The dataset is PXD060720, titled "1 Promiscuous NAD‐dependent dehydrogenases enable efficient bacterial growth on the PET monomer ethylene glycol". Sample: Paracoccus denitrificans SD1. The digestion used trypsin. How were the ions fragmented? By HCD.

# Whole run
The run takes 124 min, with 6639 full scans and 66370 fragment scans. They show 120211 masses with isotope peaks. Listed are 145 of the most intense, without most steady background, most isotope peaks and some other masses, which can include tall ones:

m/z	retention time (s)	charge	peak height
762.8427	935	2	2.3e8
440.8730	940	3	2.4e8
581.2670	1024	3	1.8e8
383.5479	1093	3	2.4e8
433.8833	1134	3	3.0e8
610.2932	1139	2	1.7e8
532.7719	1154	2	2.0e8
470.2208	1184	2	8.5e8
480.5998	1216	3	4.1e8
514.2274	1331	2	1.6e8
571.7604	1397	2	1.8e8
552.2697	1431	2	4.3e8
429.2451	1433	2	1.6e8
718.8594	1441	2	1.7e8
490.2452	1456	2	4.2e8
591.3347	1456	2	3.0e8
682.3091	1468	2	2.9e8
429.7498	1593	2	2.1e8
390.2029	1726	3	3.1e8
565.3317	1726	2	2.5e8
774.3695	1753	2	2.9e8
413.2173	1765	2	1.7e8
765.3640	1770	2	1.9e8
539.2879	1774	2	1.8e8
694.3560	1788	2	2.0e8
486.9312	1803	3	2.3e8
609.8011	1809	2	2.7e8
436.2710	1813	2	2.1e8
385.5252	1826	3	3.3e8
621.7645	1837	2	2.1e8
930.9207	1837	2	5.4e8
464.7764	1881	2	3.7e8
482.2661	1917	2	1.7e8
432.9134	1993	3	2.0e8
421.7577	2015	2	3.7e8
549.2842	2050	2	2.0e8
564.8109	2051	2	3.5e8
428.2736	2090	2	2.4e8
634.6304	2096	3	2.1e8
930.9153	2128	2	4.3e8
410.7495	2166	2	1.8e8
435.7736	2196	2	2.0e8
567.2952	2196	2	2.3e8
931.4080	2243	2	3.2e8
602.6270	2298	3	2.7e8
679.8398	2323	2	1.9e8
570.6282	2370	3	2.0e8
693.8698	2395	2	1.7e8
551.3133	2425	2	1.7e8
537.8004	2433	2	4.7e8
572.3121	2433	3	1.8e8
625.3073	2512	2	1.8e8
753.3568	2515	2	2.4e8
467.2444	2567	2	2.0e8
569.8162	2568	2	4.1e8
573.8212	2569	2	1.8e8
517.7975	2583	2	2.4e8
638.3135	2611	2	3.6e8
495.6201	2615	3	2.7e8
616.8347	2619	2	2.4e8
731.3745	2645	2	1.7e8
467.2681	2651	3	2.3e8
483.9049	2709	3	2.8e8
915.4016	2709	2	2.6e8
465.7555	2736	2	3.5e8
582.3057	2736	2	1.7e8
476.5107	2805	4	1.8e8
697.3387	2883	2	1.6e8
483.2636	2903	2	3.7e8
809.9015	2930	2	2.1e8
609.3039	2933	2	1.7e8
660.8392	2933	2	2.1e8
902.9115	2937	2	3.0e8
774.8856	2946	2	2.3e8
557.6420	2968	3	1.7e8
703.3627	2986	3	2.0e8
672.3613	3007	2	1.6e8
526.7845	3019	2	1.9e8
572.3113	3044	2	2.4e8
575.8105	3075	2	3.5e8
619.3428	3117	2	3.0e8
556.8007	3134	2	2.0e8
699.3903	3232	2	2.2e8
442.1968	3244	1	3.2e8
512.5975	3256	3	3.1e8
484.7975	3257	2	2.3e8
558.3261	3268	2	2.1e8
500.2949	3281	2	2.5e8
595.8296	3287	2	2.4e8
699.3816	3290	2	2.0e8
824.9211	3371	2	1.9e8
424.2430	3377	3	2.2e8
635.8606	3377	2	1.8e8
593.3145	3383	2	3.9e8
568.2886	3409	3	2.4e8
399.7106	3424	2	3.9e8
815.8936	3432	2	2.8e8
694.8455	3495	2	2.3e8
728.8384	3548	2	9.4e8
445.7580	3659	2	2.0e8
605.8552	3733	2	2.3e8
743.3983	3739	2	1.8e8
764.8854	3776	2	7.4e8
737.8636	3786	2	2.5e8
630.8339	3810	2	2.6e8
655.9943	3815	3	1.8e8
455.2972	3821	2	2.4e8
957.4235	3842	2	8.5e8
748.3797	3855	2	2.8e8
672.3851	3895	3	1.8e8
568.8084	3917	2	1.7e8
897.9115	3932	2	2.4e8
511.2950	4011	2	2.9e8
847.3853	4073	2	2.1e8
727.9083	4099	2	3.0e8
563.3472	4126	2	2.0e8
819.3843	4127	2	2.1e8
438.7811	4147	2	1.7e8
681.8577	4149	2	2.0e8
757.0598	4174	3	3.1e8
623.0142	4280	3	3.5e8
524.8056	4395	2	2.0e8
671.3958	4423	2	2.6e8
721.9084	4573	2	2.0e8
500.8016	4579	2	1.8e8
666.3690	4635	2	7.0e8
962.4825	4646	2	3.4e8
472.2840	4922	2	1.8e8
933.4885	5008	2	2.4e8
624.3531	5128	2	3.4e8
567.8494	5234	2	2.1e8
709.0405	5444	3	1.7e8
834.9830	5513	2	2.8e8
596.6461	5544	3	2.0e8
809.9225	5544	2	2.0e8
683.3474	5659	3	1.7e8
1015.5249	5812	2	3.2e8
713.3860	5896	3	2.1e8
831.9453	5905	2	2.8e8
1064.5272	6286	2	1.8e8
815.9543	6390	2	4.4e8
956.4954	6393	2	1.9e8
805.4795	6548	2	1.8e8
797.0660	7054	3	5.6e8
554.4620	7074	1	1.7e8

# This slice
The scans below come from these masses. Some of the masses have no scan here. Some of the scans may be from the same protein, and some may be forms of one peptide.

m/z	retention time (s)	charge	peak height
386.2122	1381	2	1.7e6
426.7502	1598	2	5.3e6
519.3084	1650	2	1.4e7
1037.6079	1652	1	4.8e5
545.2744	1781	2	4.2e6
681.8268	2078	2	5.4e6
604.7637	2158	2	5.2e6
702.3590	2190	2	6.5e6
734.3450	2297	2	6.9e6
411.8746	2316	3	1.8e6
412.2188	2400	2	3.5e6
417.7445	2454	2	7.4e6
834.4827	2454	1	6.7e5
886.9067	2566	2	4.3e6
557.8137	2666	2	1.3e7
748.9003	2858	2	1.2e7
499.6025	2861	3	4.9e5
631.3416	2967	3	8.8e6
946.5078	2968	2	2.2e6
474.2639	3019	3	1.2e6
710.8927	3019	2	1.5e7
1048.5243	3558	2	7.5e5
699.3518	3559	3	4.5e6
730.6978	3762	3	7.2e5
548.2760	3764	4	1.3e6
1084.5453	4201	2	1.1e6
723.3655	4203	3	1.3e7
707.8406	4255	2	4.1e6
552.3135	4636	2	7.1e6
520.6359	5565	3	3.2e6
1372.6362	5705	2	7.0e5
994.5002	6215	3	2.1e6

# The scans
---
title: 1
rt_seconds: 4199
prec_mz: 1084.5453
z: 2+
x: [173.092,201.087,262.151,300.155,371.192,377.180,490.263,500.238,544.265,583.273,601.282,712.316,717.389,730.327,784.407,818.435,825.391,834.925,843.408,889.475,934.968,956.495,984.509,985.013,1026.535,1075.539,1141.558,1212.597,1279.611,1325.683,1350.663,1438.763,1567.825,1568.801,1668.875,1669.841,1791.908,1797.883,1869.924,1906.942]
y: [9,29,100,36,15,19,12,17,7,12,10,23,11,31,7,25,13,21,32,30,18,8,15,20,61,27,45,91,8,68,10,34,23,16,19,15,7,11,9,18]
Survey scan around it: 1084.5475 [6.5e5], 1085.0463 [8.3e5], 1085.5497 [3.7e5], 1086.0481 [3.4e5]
Likeliest peptide: AEVAETEIIADHATNLIDSR [99%]
Identified fragments: a2+ at 173.092; b2+ at 201.087; y2+ at 262.151; b3+ at 300.155; b4+ at 371.192; y3+ at 377.180; y4+ at 490.263; b5+ at 500.238; b6-H2O+ at 583.273; b6+ at 601.282; b7-H2O+ at 712.316; y6+ at 717.389; b7+ at 730.327; y14++ at 784.407; y7+ at 818.435; b8-H2O+ at 825.391; y15++ at 834.925; b8+ at 843.408; y8+ at 889.475; y17++ at 934.968; b9+ at 956.495; y18++ at 984.509; y18++ iso1 at 985.013; y9+ at 1026.535; parent-H2O++ at 1075.539; y10+ at 1141.558; y11+ at 1212.597; b12+ at 1279.611; y12+ at 1325.683; b13+ at 1350.663; y13+ at 1438.763; y14+ at 1567.825; y15+ at 1668.875; b17+ at 1791.908; y16+ at 1797.883; b18+ at 1906.942

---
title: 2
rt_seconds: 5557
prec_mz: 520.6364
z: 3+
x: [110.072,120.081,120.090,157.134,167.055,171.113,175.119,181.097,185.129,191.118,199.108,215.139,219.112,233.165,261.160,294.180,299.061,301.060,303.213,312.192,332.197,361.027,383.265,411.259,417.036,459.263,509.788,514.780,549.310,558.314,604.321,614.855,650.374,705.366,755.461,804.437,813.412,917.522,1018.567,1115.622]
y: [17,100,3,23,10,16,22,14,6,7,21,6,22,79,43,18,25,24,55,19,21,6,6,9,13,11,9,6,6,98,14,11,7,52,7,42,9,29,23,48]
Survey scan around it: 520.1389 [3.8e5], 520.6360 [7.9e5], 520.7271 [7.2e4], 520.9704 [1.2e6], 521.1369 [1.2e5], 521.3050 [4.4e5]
Likeliest peptide: LFALPTLVTWDKR [99%]
Identified fragments: imm F at 120.081; int. AL-CO at 157.134; int. PT-CO at 171.113; y1+ at 175.119; int. PT-H2O at 181.097; int. AL at 185.129; int. FA-CO at 191.118; int. PT at 199.108; int. TL at 215.139; int. FA at 219.112; a2+ at 233.165; b2+ at 261.160; int. LPT-H2O at 294.180; y2+ at 303.213; int. LPT at 312.192; b3+ at 332.197; int. PTLV at 411.259; y7++ at 459.263; y8++ at 509.788; y9-H2O++ at 549.310; y9++ at 558.314; y4+ at 604.321; y10++ at 614.855; y11++ at 650.374; y5+ at 705.366; y6+ at 804.437; y7+ at 917.522; y8+ at 1018.567; y9+ at 1115.622

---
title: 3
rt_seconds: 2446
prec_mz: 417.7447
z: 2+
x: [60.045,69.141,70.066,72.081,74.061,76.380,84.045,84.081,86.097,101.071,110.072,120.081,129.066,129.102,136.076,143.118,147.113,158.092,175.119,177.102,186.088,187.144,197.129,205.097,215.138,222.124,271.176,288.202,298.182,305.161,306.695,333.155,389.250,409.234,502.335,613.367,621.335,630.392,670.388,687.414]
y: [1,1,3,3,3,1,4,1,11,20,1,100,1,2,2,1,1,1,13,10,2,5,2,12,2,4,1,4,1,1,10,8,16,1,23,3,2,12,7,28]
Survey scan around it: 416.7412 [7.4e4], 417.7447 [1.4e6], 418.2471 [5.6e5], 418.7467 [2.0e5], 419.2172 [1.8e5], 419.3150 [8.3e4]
Likeliest peptide: FGQLTIR [99%]
Identified fragments: imm T at 74.061; imm Q-NH3 at 84.045; imm L/I at 86.097; imm Q at 101.071; imm F at 120.081; y1-NH3+ at 158.092; y1+ at 175.119; a2+ at 177.102; int. GQ at 186.088; int. LT-CO at 187.144; int. LT-H2O at 197.129; b2+ at 205.097; int. LT at 215.138; y2-NH3+ at 271.176; y2+ at 288.202; a3+ at 305.161; y5-H2O++ at 306.695; b3+ at 333.155; y3+ at 389.250; parent-NH3++ at 409.234; y4+ at 502.335; y5-NH3+ at 613.367; y5+ at 630.392; y6-NH3+ at 670.388; y6+ at 687.414

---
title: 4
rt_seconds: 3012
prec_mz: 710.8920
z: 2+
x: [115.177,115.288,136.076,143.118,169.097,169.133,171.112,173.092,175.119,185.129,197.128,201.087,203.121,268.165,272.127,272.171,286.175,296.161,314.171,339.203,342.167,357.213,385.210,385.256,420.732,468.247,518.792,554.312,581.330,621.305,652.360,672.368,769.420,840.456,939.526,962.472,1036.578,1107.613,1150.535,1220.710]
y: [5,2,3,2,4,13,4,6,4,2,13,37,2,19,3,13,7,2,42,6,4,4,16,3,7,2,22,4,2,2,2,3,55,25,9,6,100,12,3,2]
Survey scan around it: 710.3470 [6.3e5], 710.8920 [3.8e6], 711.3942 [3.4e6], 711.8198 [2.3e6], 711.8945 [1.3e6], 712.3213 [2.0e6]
Likeliest peptide: AEIAPVAPGTELPR [99%]
Identified fragments: int. VA-CO at 143.118; int. AP at 169.097; int. PV-CO at 169.133; int. VA at 171.112; a2+ at 173.092; y1+ at 175.119; int. IA at 185.129; int. PV at 197.128; b2+ at 201.087; int. APV at 268.165; y2+ at 272.171; a3+ at 286.175; b3-H2O+ at 296.161; b3+ at 314.171; int. APVA at 339.203; a4+ at 357.213; b4+ at 385.210; y3+ at 385.256; y8++ at 420.732; y10++ at 518.792; y11++ at 554.312; b6+ at 581.330; b7+ at 652.360; y6+ at 672.368; y7+ at 769.420; y8+ at 840.456; y9+ at 939.526; y10+ at 1036.578; y11+ at 1107.613; y12+ at 1220.710

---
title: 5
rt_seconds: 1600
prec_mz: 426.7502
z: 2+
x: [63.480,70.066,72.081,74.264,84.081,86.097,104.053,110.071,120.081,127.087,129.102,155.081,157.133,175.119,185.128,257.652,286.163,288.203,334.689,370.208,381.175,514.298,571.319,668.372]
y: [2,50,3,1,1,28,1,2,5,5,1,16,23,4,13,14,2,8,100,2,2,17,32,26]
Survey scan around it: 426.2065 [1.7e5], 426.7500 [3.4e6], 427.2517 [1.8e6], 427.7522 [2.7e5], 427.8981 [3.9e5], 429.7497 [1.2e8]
Likeliest peptide: LAPGPELR [99%]
Identified fragments: imm P at 70.066; imm L/I at 86.097; int. PG-CO at 127.087; int. PG at 155.081; a2+ at 157.133; y1+ at 175.119; b2+ at 185.128; y4++ at 257.652; y5++ at 286.163; y2+ at 288.203; y6++ at 334.689; y7++ at 370.208; int. PGPE at 381.175; y4+ at 514.298; y5+ at 571.319; y6+ at 668.372

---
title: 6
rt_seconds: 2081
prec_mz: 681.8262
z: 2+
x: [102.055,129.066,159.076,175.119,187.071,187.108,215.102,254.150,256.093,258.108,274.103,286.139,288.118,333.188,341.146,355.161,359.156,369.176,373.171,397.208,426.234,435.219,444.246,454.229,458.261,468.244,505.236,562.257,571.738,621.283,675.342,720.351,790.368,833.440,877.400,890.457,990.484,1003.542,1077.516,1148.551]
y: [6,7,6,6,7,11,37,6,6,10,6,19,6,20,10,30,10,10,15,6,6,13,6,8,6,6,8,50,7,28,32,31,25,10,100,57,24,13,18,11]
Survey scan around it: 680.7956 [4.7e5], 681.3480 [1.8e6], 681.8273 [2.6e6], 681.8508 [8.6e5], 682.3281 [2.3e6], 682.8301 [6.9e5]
Likeliest peptide: VDASISDIGGDTGR [99%]
Identified fragments: int. AS at 159.076; y1+ at 175.119; int. DA at 187.071; a2+ at 187.108; b2+ at 215.102; int. DAS-H2O at 256.093; int. DAS at 274.103; b3+ at 286.139; y3+ at 333.188; b4-H2O+ at 355.161; b4+ at 373.171; b5-H2O+ at 468.244; y5+ at 505.236; y6+ at 562.257; y7+ at 675.342; y8+ at 790.368; y9+ at 877.400; y10+ at 990.484; y11+ at 1077.516; y12+ at 1148.551

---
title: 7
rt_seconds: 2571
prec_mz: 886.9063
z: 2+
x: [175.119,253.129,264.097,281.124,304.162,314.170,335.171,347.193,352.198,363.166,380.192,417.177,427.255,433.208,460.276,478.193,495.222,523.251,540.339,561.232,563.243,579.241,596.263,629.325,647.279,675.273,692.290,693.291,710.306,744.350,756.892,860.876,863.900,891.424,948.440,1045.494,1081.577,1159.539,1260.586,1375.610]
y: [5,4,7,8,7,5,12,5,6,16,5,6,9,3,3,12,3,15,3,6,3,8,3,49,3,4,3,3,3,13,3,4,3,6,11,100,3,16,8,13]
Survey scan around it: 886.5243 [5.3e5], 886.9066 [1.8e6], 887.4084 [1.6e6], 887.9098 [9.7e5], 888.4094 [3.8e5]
Likeliest peptide: not identified

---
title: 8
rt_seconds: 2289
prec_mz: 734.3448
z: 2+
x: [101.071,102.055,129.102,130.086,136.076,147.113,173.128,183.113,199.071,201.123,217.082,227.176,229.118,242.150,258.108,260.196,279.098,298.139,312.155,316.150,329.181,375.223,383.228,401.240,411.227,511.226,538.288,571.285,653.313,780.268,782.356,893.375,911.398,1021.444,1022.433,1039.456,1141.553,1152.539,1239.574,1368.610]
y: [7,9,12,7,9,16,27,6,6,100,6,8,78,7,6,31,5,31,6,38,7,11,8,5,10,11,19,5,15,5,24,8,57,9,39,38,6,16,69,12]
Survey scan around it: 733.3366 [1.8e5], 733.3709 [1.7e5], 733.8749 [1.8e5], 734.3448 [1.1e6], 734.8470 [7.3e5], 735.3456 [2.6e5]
Likeliest peptide: VESLQEEDYDLK [99%]
Identified fragments: imm Q at 101.071; imm E at 102.055; y1-H2O+ at 129.102; y1-NH3+ at 130.086; imm Y at 136.076; y1+ at 147.113; int. ES-H2O at 199.071; a2+ at 201.123; int. ES at 217.082; b2+ at 229.118; int. LQ at 242.150; int. QE at 258.108; y2+ at 260.196; int. DY at 279.098; b3-H2O+ at 298.139; b3+ at 316.150; int. SLQ at 329.181; y3+ at 375.223; b4-H2O+ at 411.227; y8-H2O++ at 511.226; y4+ at 538.288; y5+ at 653.313; y6+ at 782.356; y7+ at 911.398; y8-H2O+ at 1021.444; y8-NH3+ at 1022.433; y8+ at 1039.456; y9+ at 1152.539; y10+ at 1239.574; y11+ at 1368.610

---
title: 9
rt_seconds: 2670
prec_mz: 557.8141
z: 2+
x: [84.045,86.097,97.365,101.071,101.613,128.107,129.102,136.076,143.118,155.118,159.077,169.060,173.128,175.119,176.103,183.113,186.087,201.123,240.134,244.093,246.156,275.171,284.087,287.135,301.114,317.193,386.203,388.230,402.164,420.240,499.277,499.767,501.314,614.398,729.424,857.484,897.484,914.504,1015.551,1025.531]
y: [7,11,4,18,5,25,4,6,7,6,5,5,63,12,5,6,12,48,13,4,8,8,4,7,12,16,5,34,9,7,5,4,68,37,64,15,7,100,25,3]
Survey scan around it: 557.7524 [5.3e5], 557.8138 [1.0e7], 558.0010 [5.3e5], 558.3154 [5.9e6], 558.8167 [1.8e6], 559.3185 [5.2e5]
Likeliest peptide: VTGQDILAAAR [99%]
Identified fragments: imm Q-NH3 at 84.045; imm L/I at 86.097; imm Q at 101.071; int. TG at 159.077; a2+ at 173.128; y1+ at 175.119; b2-H2O+ at 183.113; int. GQ at 186.087; b2+ at 201.123; b3-H2O+ at 240.134; int. QD at 244.093; y2+ at 246.156; int. TGQ at 287.135; int. GQD at 301.114; y3+ at 317.193; b4+ at 386.203; y4+ at 388.230; int. TGQD at 402.164; y8-H2O++ at 420.240; y10-H2O++ at 499.277; y10-NH3++ at 499.767; y5+ at 501.314; y6+ at 614.398; y7+ at 729.424; y8+ at 857.484; y9-NH3+ at 897.484; y9+ at 914.504; y10+ at 1015.551

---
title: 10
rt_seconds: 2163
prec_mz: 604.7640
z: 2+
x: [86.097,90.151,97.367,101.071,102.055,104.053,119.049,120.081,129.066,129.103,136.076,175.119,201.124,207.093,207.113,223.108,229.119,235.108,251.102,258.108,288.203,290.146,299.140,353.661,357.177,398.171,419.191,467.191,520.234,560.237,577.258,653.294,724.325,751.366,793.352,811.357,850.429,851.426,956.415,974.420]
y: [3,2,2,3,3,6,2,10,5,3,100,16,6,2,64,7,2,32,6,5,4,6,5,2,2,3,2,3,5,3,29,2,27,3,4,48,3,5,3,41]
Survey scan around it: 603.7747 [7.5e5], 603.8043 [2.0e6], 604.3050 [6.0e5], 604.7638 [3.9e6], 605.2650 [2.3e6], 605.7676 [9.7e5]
Likeliest peptide: AYYSFGTEDR [99%]
Identified fragments: imm E at 102.055; imm F at 120.081; imm Y at 136.076; y1+ at 175.119; a2+ at 207.113; int. YS-CO at 223.108; b2+ at 235.108; int. YS at 251.102; y2+ at 290.146; y6-H2O++ at 353.661; b3+ at 398.171; y3+ at 419.191; b4-H2O+ at 467.191; y4+ at 520.234; y5+ at 577.258; y6+ at 724.325; y7-H2O+ at 793.352; y7+ at 811.357; y8-H2O+ at 956.415; y8+ at 974.420

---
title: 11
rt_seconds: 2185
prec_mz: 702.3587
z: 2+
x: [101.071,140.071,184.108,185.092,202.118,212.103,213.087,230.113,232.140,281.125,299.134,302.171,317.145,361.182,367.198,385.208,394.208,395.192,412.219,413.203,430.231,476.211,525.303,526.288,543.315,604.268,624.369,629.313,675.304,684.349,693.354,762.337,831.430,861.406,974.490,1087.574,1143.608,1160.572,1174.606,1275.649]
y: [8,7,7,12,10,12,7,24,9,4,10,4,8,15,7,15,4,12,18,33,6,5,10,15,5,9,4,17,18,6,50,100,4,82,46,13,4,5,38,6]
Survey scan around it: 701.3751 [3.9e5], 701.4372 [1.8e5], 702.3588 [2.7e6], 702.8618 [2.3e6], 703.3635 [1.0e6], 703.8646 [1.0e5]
Likeliest peptide: QTSLLVSAQDEGR [99%]
Identified fragments: a1+ at 101.071; a2+ at 202.118; b2-H2O+ at 212.103; b2-NH3+ at 213.087; b2+ at 230.113; y2+ at 232.140; b3-H2O+ at 299.134; int. TSL at 302.171; b3+ at 317.145; y3+ at 361.182; b4-H2O+ at 412.219; b4-NH3+ at 413.203; b4+ at 430.231; y4+ at 476.211; b5-H2O+ at 525.303; b5-NH3+ at 526.288; b5+ at 543.315; y5+ at 604.268; b6-H2O+ at 624.369; y6+ at 675.304; parent-H2O++ at 693.354; y7+ at 762.337; y8+ at 861.406; y9+ at 974.490; y10+ at 1087.574; y11+ at 1174.606; y12+ at 1275.649

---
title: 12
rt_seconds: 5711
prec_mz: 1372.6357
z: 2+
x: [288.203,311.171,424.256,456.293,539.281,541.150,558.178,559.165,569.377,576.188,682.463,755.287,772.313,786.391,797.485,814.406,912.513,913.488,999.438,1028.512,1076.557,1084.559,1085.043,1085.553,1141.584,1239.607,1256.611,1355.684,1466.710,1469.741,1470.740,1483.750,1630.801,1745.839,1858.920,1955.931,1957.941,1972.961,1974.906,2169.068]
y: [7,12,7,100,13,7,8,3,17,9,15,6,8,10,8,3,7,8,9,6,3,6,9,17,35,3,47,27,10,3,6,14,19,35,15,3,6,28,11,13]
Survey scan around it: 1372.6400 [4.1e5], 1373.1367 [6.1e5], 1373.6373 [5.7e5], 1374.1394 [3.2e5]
Likeliest peptide: DSNDGSPVNLDFQVDGGDDDLLPAIR [99%]
Identified fragments: y2+ at 288.203; int. PVN at 311.171; int. PVNL at 424.256; y4+ at 456.293; int. PVNLD at 539.281; b6-H2O+ at 558.178; b6-NH3+ at 559.165; y5+ at 569.377; b6+ at 576.188; y6+ at 682.463; b8-NH3+ at 755.287; b8+ at 772.313; y7+ at 797.485; y8+ at 912.513; b10+ at 999.438; y10+ at 1084.559; y20++ at 1085.043; y20++ iso1 at 1085.553; y11+ at 1141.584; y12+ at 1256.611; y13+ at 1355.684; y14-NH3+ at 1466.710; y14+ at 1483.750; y15+ at 1630.801; y16+ at 1745.839; y17+ at 1858.920; y18-NH3+ at 1955.931; y18+ at 1972.961; y20+ at 2169.068

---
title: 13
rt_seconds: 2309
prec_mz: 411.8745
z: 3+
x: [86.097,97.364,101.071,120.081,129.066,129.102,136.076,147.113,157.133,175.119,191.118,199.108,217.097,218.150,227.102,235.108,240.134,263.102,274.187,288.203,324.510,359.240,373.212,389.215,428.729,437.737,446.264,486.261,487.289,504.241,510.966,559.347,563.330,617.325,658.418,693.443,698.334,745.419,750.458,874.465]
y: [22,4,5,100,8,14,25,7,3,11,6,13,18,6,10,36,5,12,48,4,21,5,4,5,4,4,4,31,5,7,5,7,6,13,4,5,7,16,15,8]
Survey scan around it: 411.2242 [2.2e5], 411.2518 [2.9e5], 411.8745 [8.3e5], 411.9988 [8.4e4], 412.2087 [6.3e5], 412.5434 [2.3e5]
Likeliest peptide: FDPEKLDDVR [99%]
Identified fragments: imm L/I at 86.097; imm F at 120.081; y1+ at 175.119; int. PE-CO at 199.108; int. PE at 227.102; a2+ at 235.108; b2+ at 263.102; y2+ at 274.187; y8+++ at 324.510; y6++ at 373.212; y3+ at 389.215; y7-H2O++ at 428.729; y7++ at 437.737; y8++ at 486.261; y4+ at 504.241; y5+ at 617.325; int. PEKLDD at 698.334; y6+ at 745.419; y7+ at 874.465

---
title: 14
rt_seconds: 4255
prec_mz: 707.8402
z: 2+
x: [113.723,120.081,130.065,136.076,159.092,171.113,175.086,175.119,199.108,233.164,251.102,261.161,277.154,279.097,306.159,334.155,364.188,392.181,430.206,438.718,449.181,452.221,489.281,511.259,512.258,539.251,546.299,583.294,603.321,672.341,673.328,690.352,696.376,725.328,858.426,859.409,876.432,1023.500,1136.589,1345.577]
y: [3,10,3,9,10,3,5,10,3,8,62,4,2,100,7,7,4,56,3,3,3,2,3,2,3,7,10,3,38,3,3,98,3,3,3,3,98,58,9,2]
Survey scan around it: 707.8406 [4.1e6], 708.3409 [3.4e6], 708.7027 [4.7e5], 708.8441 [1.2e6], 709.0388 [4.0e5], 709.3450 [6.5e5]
Likeliest peptide: DYLFWSGGGGTVR [99%]
Identified fragments: imm F at 120.081; imm Y at 136.076; imm W at 159.092; y1+ at 175.119; int. LF-CO at 233.164; a2+ at 251.102; int. LF at 261.161; int. YL at 277.154; b2+ at 279.097; int. FW-CO at 306.159; int. FW at 334.155; a3+ at 364.188; b3+ at 392.181; y9-NH3++ at 430.206; y9++ at 438.718; y5+ at 489.281; a4+ at 511.259; y10++ at 512.258; b4+ at 539.251; y6+ at 546.299; y7+ at 603.321; y8-H2O+ at 672.341; y8-NH3+ at 673.328; y8+ at 690.352; b5+ at 725.328; y9-H2O+ at 858.426; y9-NH3+ at 859.409; y9+ at 876.432; y10+ at 1023.500; y11+ at 1136.589

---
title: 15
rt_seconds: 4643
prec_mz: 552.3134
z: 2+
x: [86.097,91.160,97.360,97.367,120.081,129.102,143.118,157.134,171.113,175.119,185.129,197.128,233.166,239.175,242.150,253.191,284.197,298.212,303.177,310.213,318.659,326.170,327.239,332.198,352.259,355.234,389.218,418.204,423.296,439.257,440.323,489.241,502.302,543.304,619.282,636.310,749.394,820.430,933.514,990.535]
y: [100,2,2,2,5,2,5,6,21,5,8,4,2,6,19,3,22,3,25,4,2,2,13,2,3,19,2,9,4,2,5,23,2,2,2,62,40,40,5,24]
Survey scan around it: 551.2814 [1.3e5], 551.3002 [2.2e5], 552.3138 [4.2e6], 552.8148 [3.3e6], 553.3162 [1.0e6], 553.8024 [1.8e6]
Likeliest peptide: IGLALFADAGR [99%]
Identified fragments: imm L/I at 86.097; imm F at 120.081; a2+ at 143.118; int. LA-CO at 157.134; b2+ at 171.113; y1+ at 175.119; int. LA at 185.129; int. GLA at 242.150; b3+ at 284.197; int. LAL at 298.212; y3+ at 303.177; y6++ at 318.659; a4+ at 327.239; int. ALF at 332.198; b4+ at 355.234; y4+ at 418.204; y5+ at 489.241; parent-H2O++ at 543.304; y6-NH3+ at 619.282; y6+ at 636.310; y7+ at 749.394; y8+ at 820.430; y9+ at 933.514; y10+ at 990.535

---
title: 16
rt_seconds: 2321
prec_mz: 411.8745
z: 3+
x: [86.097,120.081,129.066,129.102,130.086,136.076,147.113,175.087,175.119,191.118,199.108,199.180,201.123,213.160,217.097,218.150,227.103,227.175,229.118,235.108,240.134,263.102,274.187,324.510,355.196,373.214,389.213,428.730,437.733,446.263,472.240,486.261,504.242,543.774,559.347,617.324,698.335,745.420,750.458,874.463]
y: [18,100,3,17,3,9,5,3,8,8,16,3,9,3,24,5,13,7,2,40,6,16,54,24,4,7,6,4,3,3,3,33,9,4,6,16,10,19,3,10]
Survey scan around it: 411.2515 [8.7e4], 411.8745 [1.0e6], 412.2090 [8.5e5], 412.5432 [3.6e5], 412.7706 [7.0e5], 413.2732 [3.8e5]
Same precursor as scan 13 and at about the same time. Recurring here: that scan's y4+, y5+, y6+, y6++, y7+, y7++, y8++ and y8+++.
Likeliest peptide: FDPEKLDDVR [99%]
Identified fragments: imm L/I at 86.097; imm F at 120.081; y1+ at 175.119; int. PE-CO at 199.108; int. LD-CO at 201.123; int. PE at 227.103; int. LD at 229.118; a2+ at 235.108; b2+ at 263.102; y2+ at 274.187; y8+++ at 324.510; int. PEK at 355.196; y6++ at 373.214; y3+ at 389.213; y7-H2O++ at 428.730; y7++ at 437.733; int. KLDD at 472.240; y8++ at 486.261; y4+ at 504.242; y9++ at 543.774; y5+ at 617.324; int. PEKLDD at 698.335; y6+ at 745.420; y7+ at 874.463

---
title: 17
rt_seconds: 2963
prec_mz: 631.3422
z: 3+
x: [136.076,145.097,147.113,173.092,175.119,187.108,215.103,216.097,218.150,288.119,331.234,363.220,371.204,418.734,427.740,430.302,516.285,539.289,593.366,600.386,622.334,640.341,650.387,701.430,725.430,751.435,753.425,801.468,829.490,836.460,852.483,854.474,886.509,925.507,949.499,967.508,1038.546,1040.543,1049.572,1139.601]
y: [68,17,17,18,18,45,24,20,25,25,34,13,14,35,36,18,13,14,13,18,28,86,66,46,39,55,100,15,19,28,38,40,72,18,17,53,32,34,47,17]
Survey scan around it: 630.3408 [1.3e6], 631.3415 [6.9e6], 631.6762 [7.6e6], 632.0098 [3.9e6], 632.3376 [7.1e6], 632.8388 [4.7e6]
Likeliest peptide: VDRPATITADTTGYVLAK [99%]
Identified fragments: imm Y at 136.076; int. AT-CO at 145.097; y1+ at 147.113; int. AT at 173.092; a2+ at 187.108; b2+ at 215.103; y2+ at 218.150; int. TAD at 288.119; y3+ at 331.234; b3+ at 371.204; b8-H2O++ at 418.734; b8++ at 427.740; y4+ at 430.302; b5+ at 539.289; y5+ at 593.366; b6-H2O+ at 622.334; b6+ at 640.341; y6+ at 650.387; a7+ at 725.430; y7+ at 751.435; b7+ at 753.425; b8-H2O+ at 836.460; y8+ at 852.483; b8+ at 854.474; b9+ at 925.507; y9-H2O+ at 949.499; y9+ at 967.508; y10+ at 1038.546; b10+ at 1040.543; y11+ at 1139.601
Apparently also in the isolation window: DVYGQTAQLIR, 2+, precursor 632.34. Ions: y1+ at 175.119; y5+ at 600.386; y6+ at 701.430; y7+ at 829.490; y8+ at 886.509; y9+ at 1049.572

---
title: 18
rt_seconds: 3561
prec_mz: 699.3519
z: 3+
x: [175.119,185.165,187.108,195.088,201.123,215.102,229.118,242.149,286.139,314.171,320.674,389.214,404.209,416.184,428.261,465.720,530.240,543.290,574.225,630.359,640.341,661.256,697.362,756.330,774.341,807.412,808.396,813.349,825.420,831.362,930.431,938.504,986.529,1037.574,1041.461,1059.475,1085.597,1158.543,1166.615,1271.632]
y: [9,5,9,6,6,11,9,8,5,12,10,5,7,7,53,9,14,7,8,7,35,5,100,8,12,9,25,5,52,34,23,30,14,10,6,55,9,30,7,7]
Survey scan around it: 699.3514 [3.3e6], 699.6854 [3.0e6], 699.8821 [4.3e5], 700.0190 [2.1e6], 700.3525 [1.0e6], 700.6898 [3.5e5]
Likeliest peptide: GHSYESLGVEVIQGPDGPVR [99%]
Identified fragments: y1+ at 175.119; b2+ at 195.088; int. SL at 201.123; int. VE at 229.118; int. IQ at 242.149; int. GVE at 286.139; y6++ at 320.674; y8-H2O++ at 404.209; b8++ at 416.184; y4+ at 428.261; b9++ at 465.720; b10++ at 530.240; y5+ at 543.290; b5+ at 574.225; y6+ at 640.341; b6+ at 661.256; y7+ at 697.362; b7-H2O+ at 756.330; b7+ at 774.341; y8-H2O+ at 807.412; y8-NH3+ at 808.396; b8-H2O+ at 813.349; y8+ at 825.420; b8+ at 831.362; b9+ at 930.431; y9+ at 938.504; y10+ at 1037.574; b10-H2O+ at 1041.461; b10+ at 1059.475; b11+ at 1158.543; y11+ at 1166.615; b12+ at 1271.632

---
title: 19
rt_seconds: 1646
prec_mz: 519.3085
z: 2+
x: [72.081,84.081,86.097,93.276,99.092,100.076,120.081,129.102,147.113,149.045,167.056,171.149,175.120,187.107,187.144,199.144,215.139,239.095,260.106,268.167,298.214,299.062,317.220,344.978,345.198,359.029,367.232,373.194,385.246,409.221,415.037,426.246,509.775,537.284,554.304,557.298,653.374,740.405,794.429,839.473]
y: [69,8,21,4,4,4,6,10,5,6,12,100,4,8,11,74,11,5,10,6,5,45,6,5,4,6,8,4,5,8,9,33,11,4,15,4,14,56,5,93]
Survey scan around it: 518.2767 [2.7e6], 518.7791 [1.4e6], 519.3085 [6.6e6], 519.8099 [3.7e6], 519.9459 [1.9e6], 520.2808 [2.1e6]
Likeliest peptide: VVVSVQPGPR [99%]
Identified fragments: imm V at 72.081; a2+ at 171.149; y1+ at 175.120; int. VS at 187.107; b2+ at 199.144; b3+ at 298.214; b4-H2O+ at 367.232; b4+ at 385.246; y4-NH3+ at 409.221; y4+ at 426.246; y5+ at 554.304; y6+ at 653.374; y7+ at 740.405; y8+ at 839.473

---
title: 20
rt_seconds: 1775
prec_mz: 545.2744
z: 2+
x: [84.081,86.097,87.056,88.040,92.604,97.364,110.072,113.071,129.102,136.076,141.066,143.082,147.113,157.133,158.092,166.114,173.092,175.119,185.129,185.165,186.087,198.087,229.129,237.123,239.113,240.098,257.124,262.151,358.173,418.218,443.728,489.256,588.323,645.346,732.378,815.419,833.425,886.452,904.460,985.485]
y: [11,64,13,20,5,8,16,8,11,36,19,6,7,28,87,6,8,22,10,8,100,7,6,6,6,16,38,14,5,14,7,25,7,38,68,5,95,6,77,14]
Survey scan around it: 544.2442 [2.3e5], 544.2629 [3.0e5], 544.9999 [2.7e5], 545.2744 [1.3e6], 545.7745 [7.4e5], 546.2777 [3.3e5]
Likeliest peptide: NAATSGVAGWR [99%]
Identified fragments: a1+ at 87.056; int. AA at 143.082; a2+ at 158.092; int. AT at 173.092; y1+ at 175.119; b2+ at 186.087; a3+ at 229.129; b3-H2O+ at 239.113; b3-NH3+ at 240.098; b3+ at 257.124; b4+ at 358.173; y3+ at 418.218; y9-H2O++ at 443.728; y4+ at 489.256; y5+ at 588.323; y6+ at 645.346; y7+ at 732.378; y8-H2O+ at 815.419; y8+ at 833.425; y9-H2O+ at 886.452; y9+ at 904.460

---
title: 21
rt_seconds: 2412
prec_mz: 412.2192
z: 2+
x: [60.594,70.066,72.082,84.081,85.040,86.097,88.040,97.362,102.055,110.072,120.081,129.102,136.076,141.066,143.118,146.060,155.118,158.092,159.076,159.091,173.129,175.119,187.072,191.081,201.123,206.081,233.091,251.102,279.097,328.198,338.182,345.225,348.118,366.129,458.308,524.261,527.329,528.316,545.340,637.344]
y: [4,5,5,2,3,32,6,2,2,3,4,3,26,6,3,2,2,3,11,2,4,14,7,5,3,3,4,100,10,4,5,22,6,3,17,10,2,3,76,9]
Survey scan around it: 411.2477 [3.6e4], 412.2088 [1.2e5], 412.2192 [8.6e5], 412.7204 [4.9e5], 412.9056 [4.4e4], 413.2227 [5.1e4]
Likeliest peptide: DYSLGLR [99%]
Identified fragments: imm L/I at 86.097; a1+ at 88.040; imm Y at 136.076; y1-NH3+ at 158.092; int. SL-CO at 173.129; y1+ at 175.119; int. SL at 201.123; a2+ at 251.102; b2+ at 279.097; y3-NH3+ at 328.198; y3+ at 345.225; b3-H2O+ at 348.118; b3+ at 366.129; y4+ at 458.308; y5-H2O+ at 527.329; y5-NH3+ at 528.316; y5+ at 545.340

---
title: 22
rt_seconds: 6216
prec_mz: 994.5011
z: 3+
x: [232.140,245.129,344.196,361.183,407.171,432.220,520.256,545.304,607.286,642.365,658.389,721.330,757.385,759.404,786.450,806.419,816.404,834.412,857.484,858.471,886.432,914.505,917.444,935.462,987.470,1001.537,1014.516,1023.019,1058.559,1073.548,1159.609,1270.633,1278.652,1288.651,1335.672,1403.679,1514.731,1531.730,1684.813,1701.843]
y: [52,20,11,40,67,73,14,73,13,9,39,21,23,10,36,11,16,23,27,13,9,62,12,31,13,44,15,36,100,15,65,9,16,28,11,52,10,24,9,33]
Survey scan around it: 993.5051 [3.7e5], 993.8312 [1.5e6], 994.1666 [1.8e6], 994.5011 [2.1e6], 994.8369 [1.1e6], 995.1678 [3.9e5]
Likeliest peptide: GYWLSGGITPFVGLQDETGSGAQILAEGR picked at isotope +2 [99%]
Identified fragments: y2+ at 232.140; int. PF at 245.129; int. PFV at 344.196; y3+ at 361.183; b3+ at 407.171; y4+ at 432.220; b4+ at 520.256; y5+ at 545.304; b5+ at 607.286; int. PFVGLQ at 642.365; y6+ at 658.389; b7+ at 721.330; y7+ at 786.450; a8+ at 806.419; b8-H2O+ at 816.404; b8+ at 834.412; y8+ at 857.484; y9+ at 914.505; b9-H2O+ at 917.444; b9+ at 935.462; y10+ at 1001.537; y20++ at 1023.019; y11+ at 1058.559; y21++ at 1073.548; y12+ at 1159.609; y13-H2O+ at 1270.633; b12+ at 1278.652; y13+ at 1288.651; b13+ at 1335.672; y14+ at 1403.679; y15+ at 1531.730; y17-NH3+ at 1684.813; y17+ at 1701.843

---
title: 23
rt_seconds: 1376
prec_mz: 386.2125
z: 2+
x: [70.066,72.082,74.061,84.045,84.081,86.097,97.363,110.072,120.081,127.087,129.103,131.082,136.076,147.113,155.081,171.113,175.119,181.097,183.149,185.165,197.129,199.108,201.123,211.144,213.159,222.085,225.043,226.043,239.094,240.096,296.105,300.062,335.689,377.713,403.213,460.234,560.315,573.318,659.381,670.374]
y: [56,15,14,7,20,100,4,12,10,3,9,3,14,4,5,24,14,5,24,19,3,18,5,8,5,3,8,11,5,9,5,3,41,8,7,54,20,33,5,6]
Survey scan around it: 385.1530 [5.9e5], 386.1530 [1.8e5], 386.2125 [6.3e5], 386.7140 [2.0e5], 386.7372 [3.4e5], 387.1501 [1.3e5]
Likeliest peptide: TPIGPMR [99%]
Identified fragments: imm P at 70.066; a1+ at 74.061; imm L/I at 86.097; int. GP-CO at 127.087; int. GP at 155.081; a2+ at 171.113; y1+ at 175.119; b2-H2O+ at 181.097; int. PI-CO at 183.149; b2+ at 199.108; int. PI at 211.144; y6++ at 335.689; y3+ at 403.213; y4+ at 460.234; y5+ at 573.318; y6+ at 670.374

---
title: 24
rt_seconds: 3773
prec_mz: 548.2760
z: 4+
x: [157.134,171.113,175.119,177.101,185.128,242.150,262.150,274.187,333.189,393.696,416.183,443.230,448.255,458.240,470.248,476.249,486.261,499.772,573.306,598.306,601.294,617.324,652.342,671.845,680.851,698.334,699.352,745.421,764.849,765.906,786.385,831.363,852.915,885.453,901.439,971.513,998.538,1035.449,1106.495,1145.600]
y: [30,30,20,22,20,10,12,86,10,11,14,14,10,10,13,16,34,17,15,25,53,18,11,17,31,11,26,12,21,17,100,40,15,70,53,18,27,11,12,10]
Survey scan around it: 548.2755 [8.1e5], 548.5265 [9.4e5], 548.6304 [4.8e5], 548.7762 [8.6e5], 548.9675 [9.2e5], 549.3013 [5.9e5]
Relative to scan 13, this peptide measures about 956.47 Da heavier. The peaks in common include scan 13's y1+, y2+, y5+, y6+ and y8++.
Likeliest peptide: IAGFPEGERFDPEKLDDVR [99%]
Identified fragments: a2+ at 157.134; y1+ at 175.119; b2+ at 185.128; b3+ at 242.150; y2+ at 274.187; y8++ at 486.261; b16+++ at 601.294; y5+ at 617.324; int. PEKLDD at 698.334; y6+ at 745.421; y14++ at 852.915; b16++ at 901.439; y8+ at 971.513
Apparently also in the isolation window: LGLGGTFLVSTGAHTGR, 3+, precursor 548.63. Ions: b2+ at 171.113; y3+ at 333.189; y4+ at 470.248; y6+ at 598.306; y7+ at 699.352; y8+ at 786.385; y9+ at 885.453; y10+ at 998.538; y11+ at 1145.600

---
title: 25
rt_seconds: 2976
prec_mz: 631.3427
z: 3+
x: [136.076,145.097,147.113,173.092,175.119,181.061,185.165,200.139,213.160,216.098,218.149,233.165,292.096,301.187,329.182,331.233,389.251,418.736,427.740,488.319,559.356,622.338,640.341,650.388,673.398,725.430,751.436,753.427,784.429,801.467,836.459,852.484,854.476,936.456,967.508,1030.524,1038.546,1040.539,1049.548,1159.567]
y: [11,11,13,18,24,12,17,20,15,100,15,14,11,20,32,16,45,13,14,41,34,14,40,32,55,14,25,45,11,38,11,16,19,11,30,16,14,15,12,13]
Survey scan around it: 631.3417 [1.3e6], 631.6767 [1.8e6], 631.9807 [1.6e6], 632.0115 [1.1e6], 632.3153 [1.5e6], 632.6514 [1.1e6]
The same precursor as scan 17 and at about the same time. The peaks in common include that scan's y1+, y2+, y3+, y6+, y7+, y8+, y9+ and y10+.
Likeliest peptide: VDRPATITADTTGYVLAK [99%]
Identified fragments: imm Y at 136.076; y1+ at 147.113; y2-H2O+ at 200.139; y2+ at 218.149; y3+ at 331.233; b8-H2O++ at 418.736; b8++ at 427.740; b6-H2O+ at 622.338; b6+ at 640.341; y6+ at 650.388; a7+ at 725.430; y7+ at 751.436; b7+ at 753.427; b8-H2O+ at 836.459; y8+ at 852.484; b8+ at 854.476; y9+ at 967.508; y10+ at 1038.546; b10+ at 1040.539
Apparently also in the isolation window: SQIFSTAEDNQNAVTIR, 3+, precursor 631.98. Ions: y1+ at 175.119; b2+ at 216.098; b3+ at 329.182; y3+ at 389.251; y4+ at 488.319; y5+ at 559.356; y6+ at 673.398; y9+ at 1030.524; y10+ at 1159.567

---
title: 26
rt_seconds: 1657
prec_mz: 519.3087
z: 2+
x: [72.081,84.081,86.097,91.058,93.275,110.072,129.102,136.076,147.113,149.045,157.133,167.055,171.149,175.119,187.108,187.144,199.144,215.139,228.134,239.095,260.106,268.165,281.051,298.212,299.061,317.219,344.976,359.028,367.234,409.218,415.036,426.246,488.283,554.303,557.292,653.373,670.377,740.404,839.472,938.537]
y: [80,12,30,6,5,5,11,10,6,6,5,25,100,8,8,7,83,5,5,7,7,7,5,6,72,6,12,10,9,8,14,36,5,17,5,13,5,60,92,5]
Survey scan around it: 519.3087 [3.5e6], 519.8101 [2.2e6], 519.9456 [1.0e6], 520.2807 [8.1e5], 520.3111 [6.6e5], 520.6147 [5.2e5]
Same precursor as scan 19 and at about the same time. The peaks in common include that scan's b2+, b3+, y1+, y4+, y5+, y6+, y7+ and y8+.
Likeliest peptide: VVVSVQPGPR [99%]
Identified fragments: imm V at 72.081; a2+ at 171.149; y1+ at 175.119; int. VS at 187.108; b2+ at 199.144; int. VQ at 228.134; b3+ at 298.212; b4-H2O+ at 367.234; y4-NH3+ at 409.218; y4+ at 426.246; y5+ at 554.303; y6+ at 653.373; y7+ at 740.404; y8+ at 839.472; y9+ at 938.537

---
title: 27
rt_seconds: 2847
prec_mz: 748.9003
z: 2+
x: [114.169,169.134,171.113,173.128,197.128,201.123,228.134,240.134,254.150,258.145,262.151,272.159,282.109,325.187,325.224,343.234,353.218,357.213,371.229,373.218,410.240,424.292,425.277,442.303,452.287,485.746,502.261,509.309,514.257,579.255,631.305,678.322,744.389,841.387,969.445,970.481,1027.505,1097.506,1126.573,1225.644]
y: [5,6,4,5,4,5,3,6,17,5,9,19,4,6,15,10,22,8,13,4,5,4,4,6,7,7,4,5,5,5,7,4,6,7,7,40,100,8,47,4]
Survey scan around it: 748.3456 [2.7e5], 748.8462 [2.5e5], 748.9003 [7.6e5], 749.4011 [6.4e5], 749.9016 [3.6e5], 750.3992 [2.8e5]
Likeliest peptide: LGTVVGPEIEETPR [99%]
Identified fragments: b2+ at 171.113; int. TV-CO at 173.128; int. TV at 201.123; int. GTV-H2O at 240.134; b3-H2O+ at 254.150; int. GTV at 258.145; b3+ at 272.159; a4+ at 343.234; b4-H2O+ at 353.218; int. GTVV at 357.213; b4+ at 371.229; y3+ at 373.218; b5-H2O+ at 452.287; y8++ at 485.746; y4+ at 502.261; b6-H2O+ at 509.309; y9++ at 514.257; y5+ at 631.305; y6+ at 744.389; y8+ at 970.481; y9+ at 1027.505; y10+ at 1126.573
Apparently also in the isolation window: DSPVQQYVMADSR, 2+, precursor 748.34. Ions: y2+ at 262.151; y5+ at 579.255; y6+ at 678.322; y7+ at 841.387; y8+ at 969.445; y9+ at 1097.506

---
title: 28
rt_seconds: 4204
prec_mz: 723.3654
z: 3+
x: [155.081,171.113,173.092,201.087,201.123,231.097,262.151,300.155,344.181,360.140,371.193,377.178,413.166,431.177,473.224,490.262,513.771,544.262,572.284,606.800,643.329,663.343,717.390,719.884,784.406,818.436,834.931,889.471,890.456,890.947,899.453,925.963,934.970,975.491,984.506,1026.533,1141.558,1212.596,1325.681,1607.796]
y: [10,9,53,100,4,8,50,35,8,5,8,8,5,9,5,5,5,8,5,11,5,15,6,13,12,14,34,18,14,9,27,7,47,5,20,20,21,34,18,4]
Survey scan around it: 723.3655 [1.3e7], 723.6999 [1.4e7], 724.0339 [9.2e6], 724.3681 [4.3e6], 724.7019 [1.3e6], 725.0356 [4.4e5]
Same neutral mass as scan 1, in a different charge state and at about the same time. Recurring here: scan 1's y9+, y10+, y11+, y12+, y14++, y15++, y17++ and y18++.
Likeliest peptide: AEVAETEIIADHATNLIDSR [99%]
Identified fragments: int. VA at 171.113; a2+ at 173.092; b2+ at 201.087; int. ET at 231.097; y2+ at 262.151; b3+ at 300.155; int. TEI at 344.181; int. ETE at 360.140; b4+ at 371.193; y3+ at 377.178; int. AETE at 431.177; int. ETEI at 473.224; y4+ at 490.262; y9++ at 513.771; y11++ at 606.800; y12++ at 663.343; y6+ at 717.390; y13++ at 719.884; y14++ at 784.406; y7+ at 818.436; y15++ at 834.931; y8+ at 889.471; y16-NH3++ at 890.947; y16++ at 899.453; y17-H2O++ at 925.963; y17++ at 934.970; y18-H2O++ at 975.491; y18++ at 984.506; y9+ at 1026.533; y10+ at 1141.558; y11+ at 1212.596; y12+ at 1325.681

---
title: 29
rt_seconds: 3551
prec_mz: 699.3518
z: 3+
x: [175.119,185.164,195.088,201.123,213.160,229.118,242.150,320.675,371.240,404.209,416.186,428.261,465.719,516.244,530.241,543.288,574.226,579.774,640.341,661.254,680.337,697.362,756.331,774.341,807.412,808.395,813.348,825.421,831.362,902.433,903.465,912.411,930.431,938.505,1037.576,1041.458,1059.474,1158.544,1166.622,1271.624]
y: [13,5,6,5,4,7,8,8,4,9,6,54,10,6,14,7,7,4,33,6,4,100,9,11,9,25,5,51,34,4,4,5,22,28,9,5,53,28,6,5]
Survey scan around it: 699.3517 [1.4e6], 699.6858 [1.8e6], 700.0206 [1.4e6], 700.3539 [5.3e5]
Same precursor as scan 18 and at about the same time. Shared peaks include scan 18's y5+, y6+, y6++, y7+, y8+, y9+, y10+ and y11+.
Likeliest peptide: GHSYESLGVEVIQGPDGPVR [99%]
Identified fragments: y1+ at 175.119; int. VI-CO at 185.164; b2+ at 195.088; int. SL at 201.123; int. VI at 213.160; int. VE at 229.118; int. IQ at 242.150; y6++ at 320.675; y3+ at 371.240; y8-H2O++ at 404.209; b8++ at 416.186; y4+ at 428.261; b9++ at 465.719; b10++ at 530.241; y5+ at 543.288; b5+ at 574.226; b11++ at 579.774; y6+ at 640.341; b6+ at 661.254; y7-NH3+ at 680.337; y7+ at 697.362; b7-H2O+ at 756.331; b7+ at 774.341; y8-H2O+ at 807.412; y8-NH3+ at 808.395; b8-H2O+ at 813.348; y8+ at 825.421; b8+ at 831.362; a9+ at 902.433; b9+ at 930.431; y9+ at 938.505; y10+ at 1037.576; b10-H2O+ at 1041.458; b10+ at 1059.474; b11+ at 1158.544; y11+ at 1166.622; b12+ at 1271.624

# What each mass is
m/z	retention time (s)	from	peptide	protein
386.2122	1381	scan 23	TPIGPMR	Surface antigen (D15) (A1B5H2)
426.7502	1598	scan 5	LAPGPELR	Surface antigen (D15) (A1B5H2)
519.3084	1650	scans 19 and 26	VVVSVQPGPR	Surface antigen (D15) (A1B5H2)
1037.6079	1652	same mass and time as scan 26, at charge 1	VVVSVQPGPR	Surface antigen (D15) (A1B5H2)
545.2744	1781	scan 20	NAATSGVAGWR	Surface antigen (D15) (A1B5H2)
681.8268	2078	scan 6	VDASISDIGGDTGR	Surface antigen (D15) (A1B5H2)
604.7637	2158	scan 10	AYYSFGTEDR	Surface antigen (D15) (A1B5H2)
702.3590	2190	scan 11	QTSLLVSAQDEGR	Surface antigen (D15) (A1B5H2)
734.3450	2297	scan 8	VESLQEEDYDLK	Surface antigen (D15) (A1B5H2)
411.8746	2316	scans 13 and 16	FDPEKLDDVR	Surface antigen (D15) (A1B5H2)
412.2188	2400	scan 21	DYSLGLR	Surface antigen (D15) (A1B5H2)
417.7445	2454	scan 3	FGQLTIR	Surface antigen (D15) (A1B5H2)
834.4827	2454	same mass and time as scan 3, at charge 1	FGQLTIR	Surface antigen (D15) (A1B5H2)
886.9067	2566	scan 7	unknown	-
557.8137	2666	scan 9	VTGQDILAAAR	Surface antigen (D15) (A1B5H2)
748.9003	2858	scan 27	LGTVVGPEIEETPR	Surface antigen (D15) (A1B5H2)
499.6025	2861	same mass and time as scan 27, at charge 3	LGTVVGPEIEETPR	Surface antigen (D15) (A1B5H2)
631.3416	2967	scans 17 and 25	VDRPATITADTTGYVLAK	Surface antigen (D15) (A1B5H2)
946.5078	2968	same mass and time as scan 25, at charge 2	VDRPATITADTTGYVLAK	Surface antigen (D15) (A1B5H2)
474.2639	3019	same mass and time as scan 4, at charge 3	AEIAPVAPGTELPR	Surface antigen (D15) (A1B5H2)
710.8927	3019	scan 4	AEIAPVAPGTELPR	Surface antigen (D15) (A1B5H2)
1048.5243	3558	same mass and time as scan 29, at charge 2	GHSYESLGVEVIQGPDGPVR	Surface antigen (D15) (A1B5H2)
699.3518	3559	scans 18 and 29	GHSYESLGVEVIQGPDGPVR	Surface antigen (D15) (A1B5H2)
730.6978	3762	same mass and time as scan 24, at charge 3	IAGFPEGERFDPEKLDDVR	Surface antigen (D15) (A1B5H2)
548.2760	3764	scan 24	IAGFPEGERFDPEKLDDVR	Surface antigen (D15) (A1B5H2)
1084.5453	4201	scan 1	AEVAETEIIADHATNLIDSR	Surface antigen (D15) (A1B5H2)
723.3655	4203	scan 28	AEVAETEIIADHATNLIDSR	Surface antigen (D15) (A1B5H2)
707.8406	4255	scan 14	DYLFWSGGGGTVR	Surface antigen (D15) (A1B5H2)
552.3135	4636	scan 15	IGLALFADAGR	Surface antigen (D15) (A1B5H2)
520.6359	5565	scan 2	LFALPTLVTWDKR	Surface antigen (D15) (A1B5H2)
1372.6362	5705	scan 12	DSNDGSPVNLDFQVDGGDDDLLPAIR	Surface antigen (D15) (A1B5H2)
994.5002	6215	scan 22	GYWLSGGITPFVGLQDETGSGAQILAEGR picked at isotope +2	Surface antigen (D15) (A1B5H2)

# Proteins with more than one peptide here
- Scans 1, 2, 3, 4, 5, 6, 8, 9, 10, 11, 12, 13, 14, 15, 16, 17, 18, 19, 20, 21, 22, 23, 24, 25, 26, 27, 28 and 29: 23 peptides of Surface antigen (D15) (Pden_2679, A1B5H2). These scans cover residues 42-91, 135-144, 150-163, 178-188, 195-214, 217-231, 244-262, 334-384, 424-436, 445-483, 492-538, 559-569 and 594-600 of its 627 residues.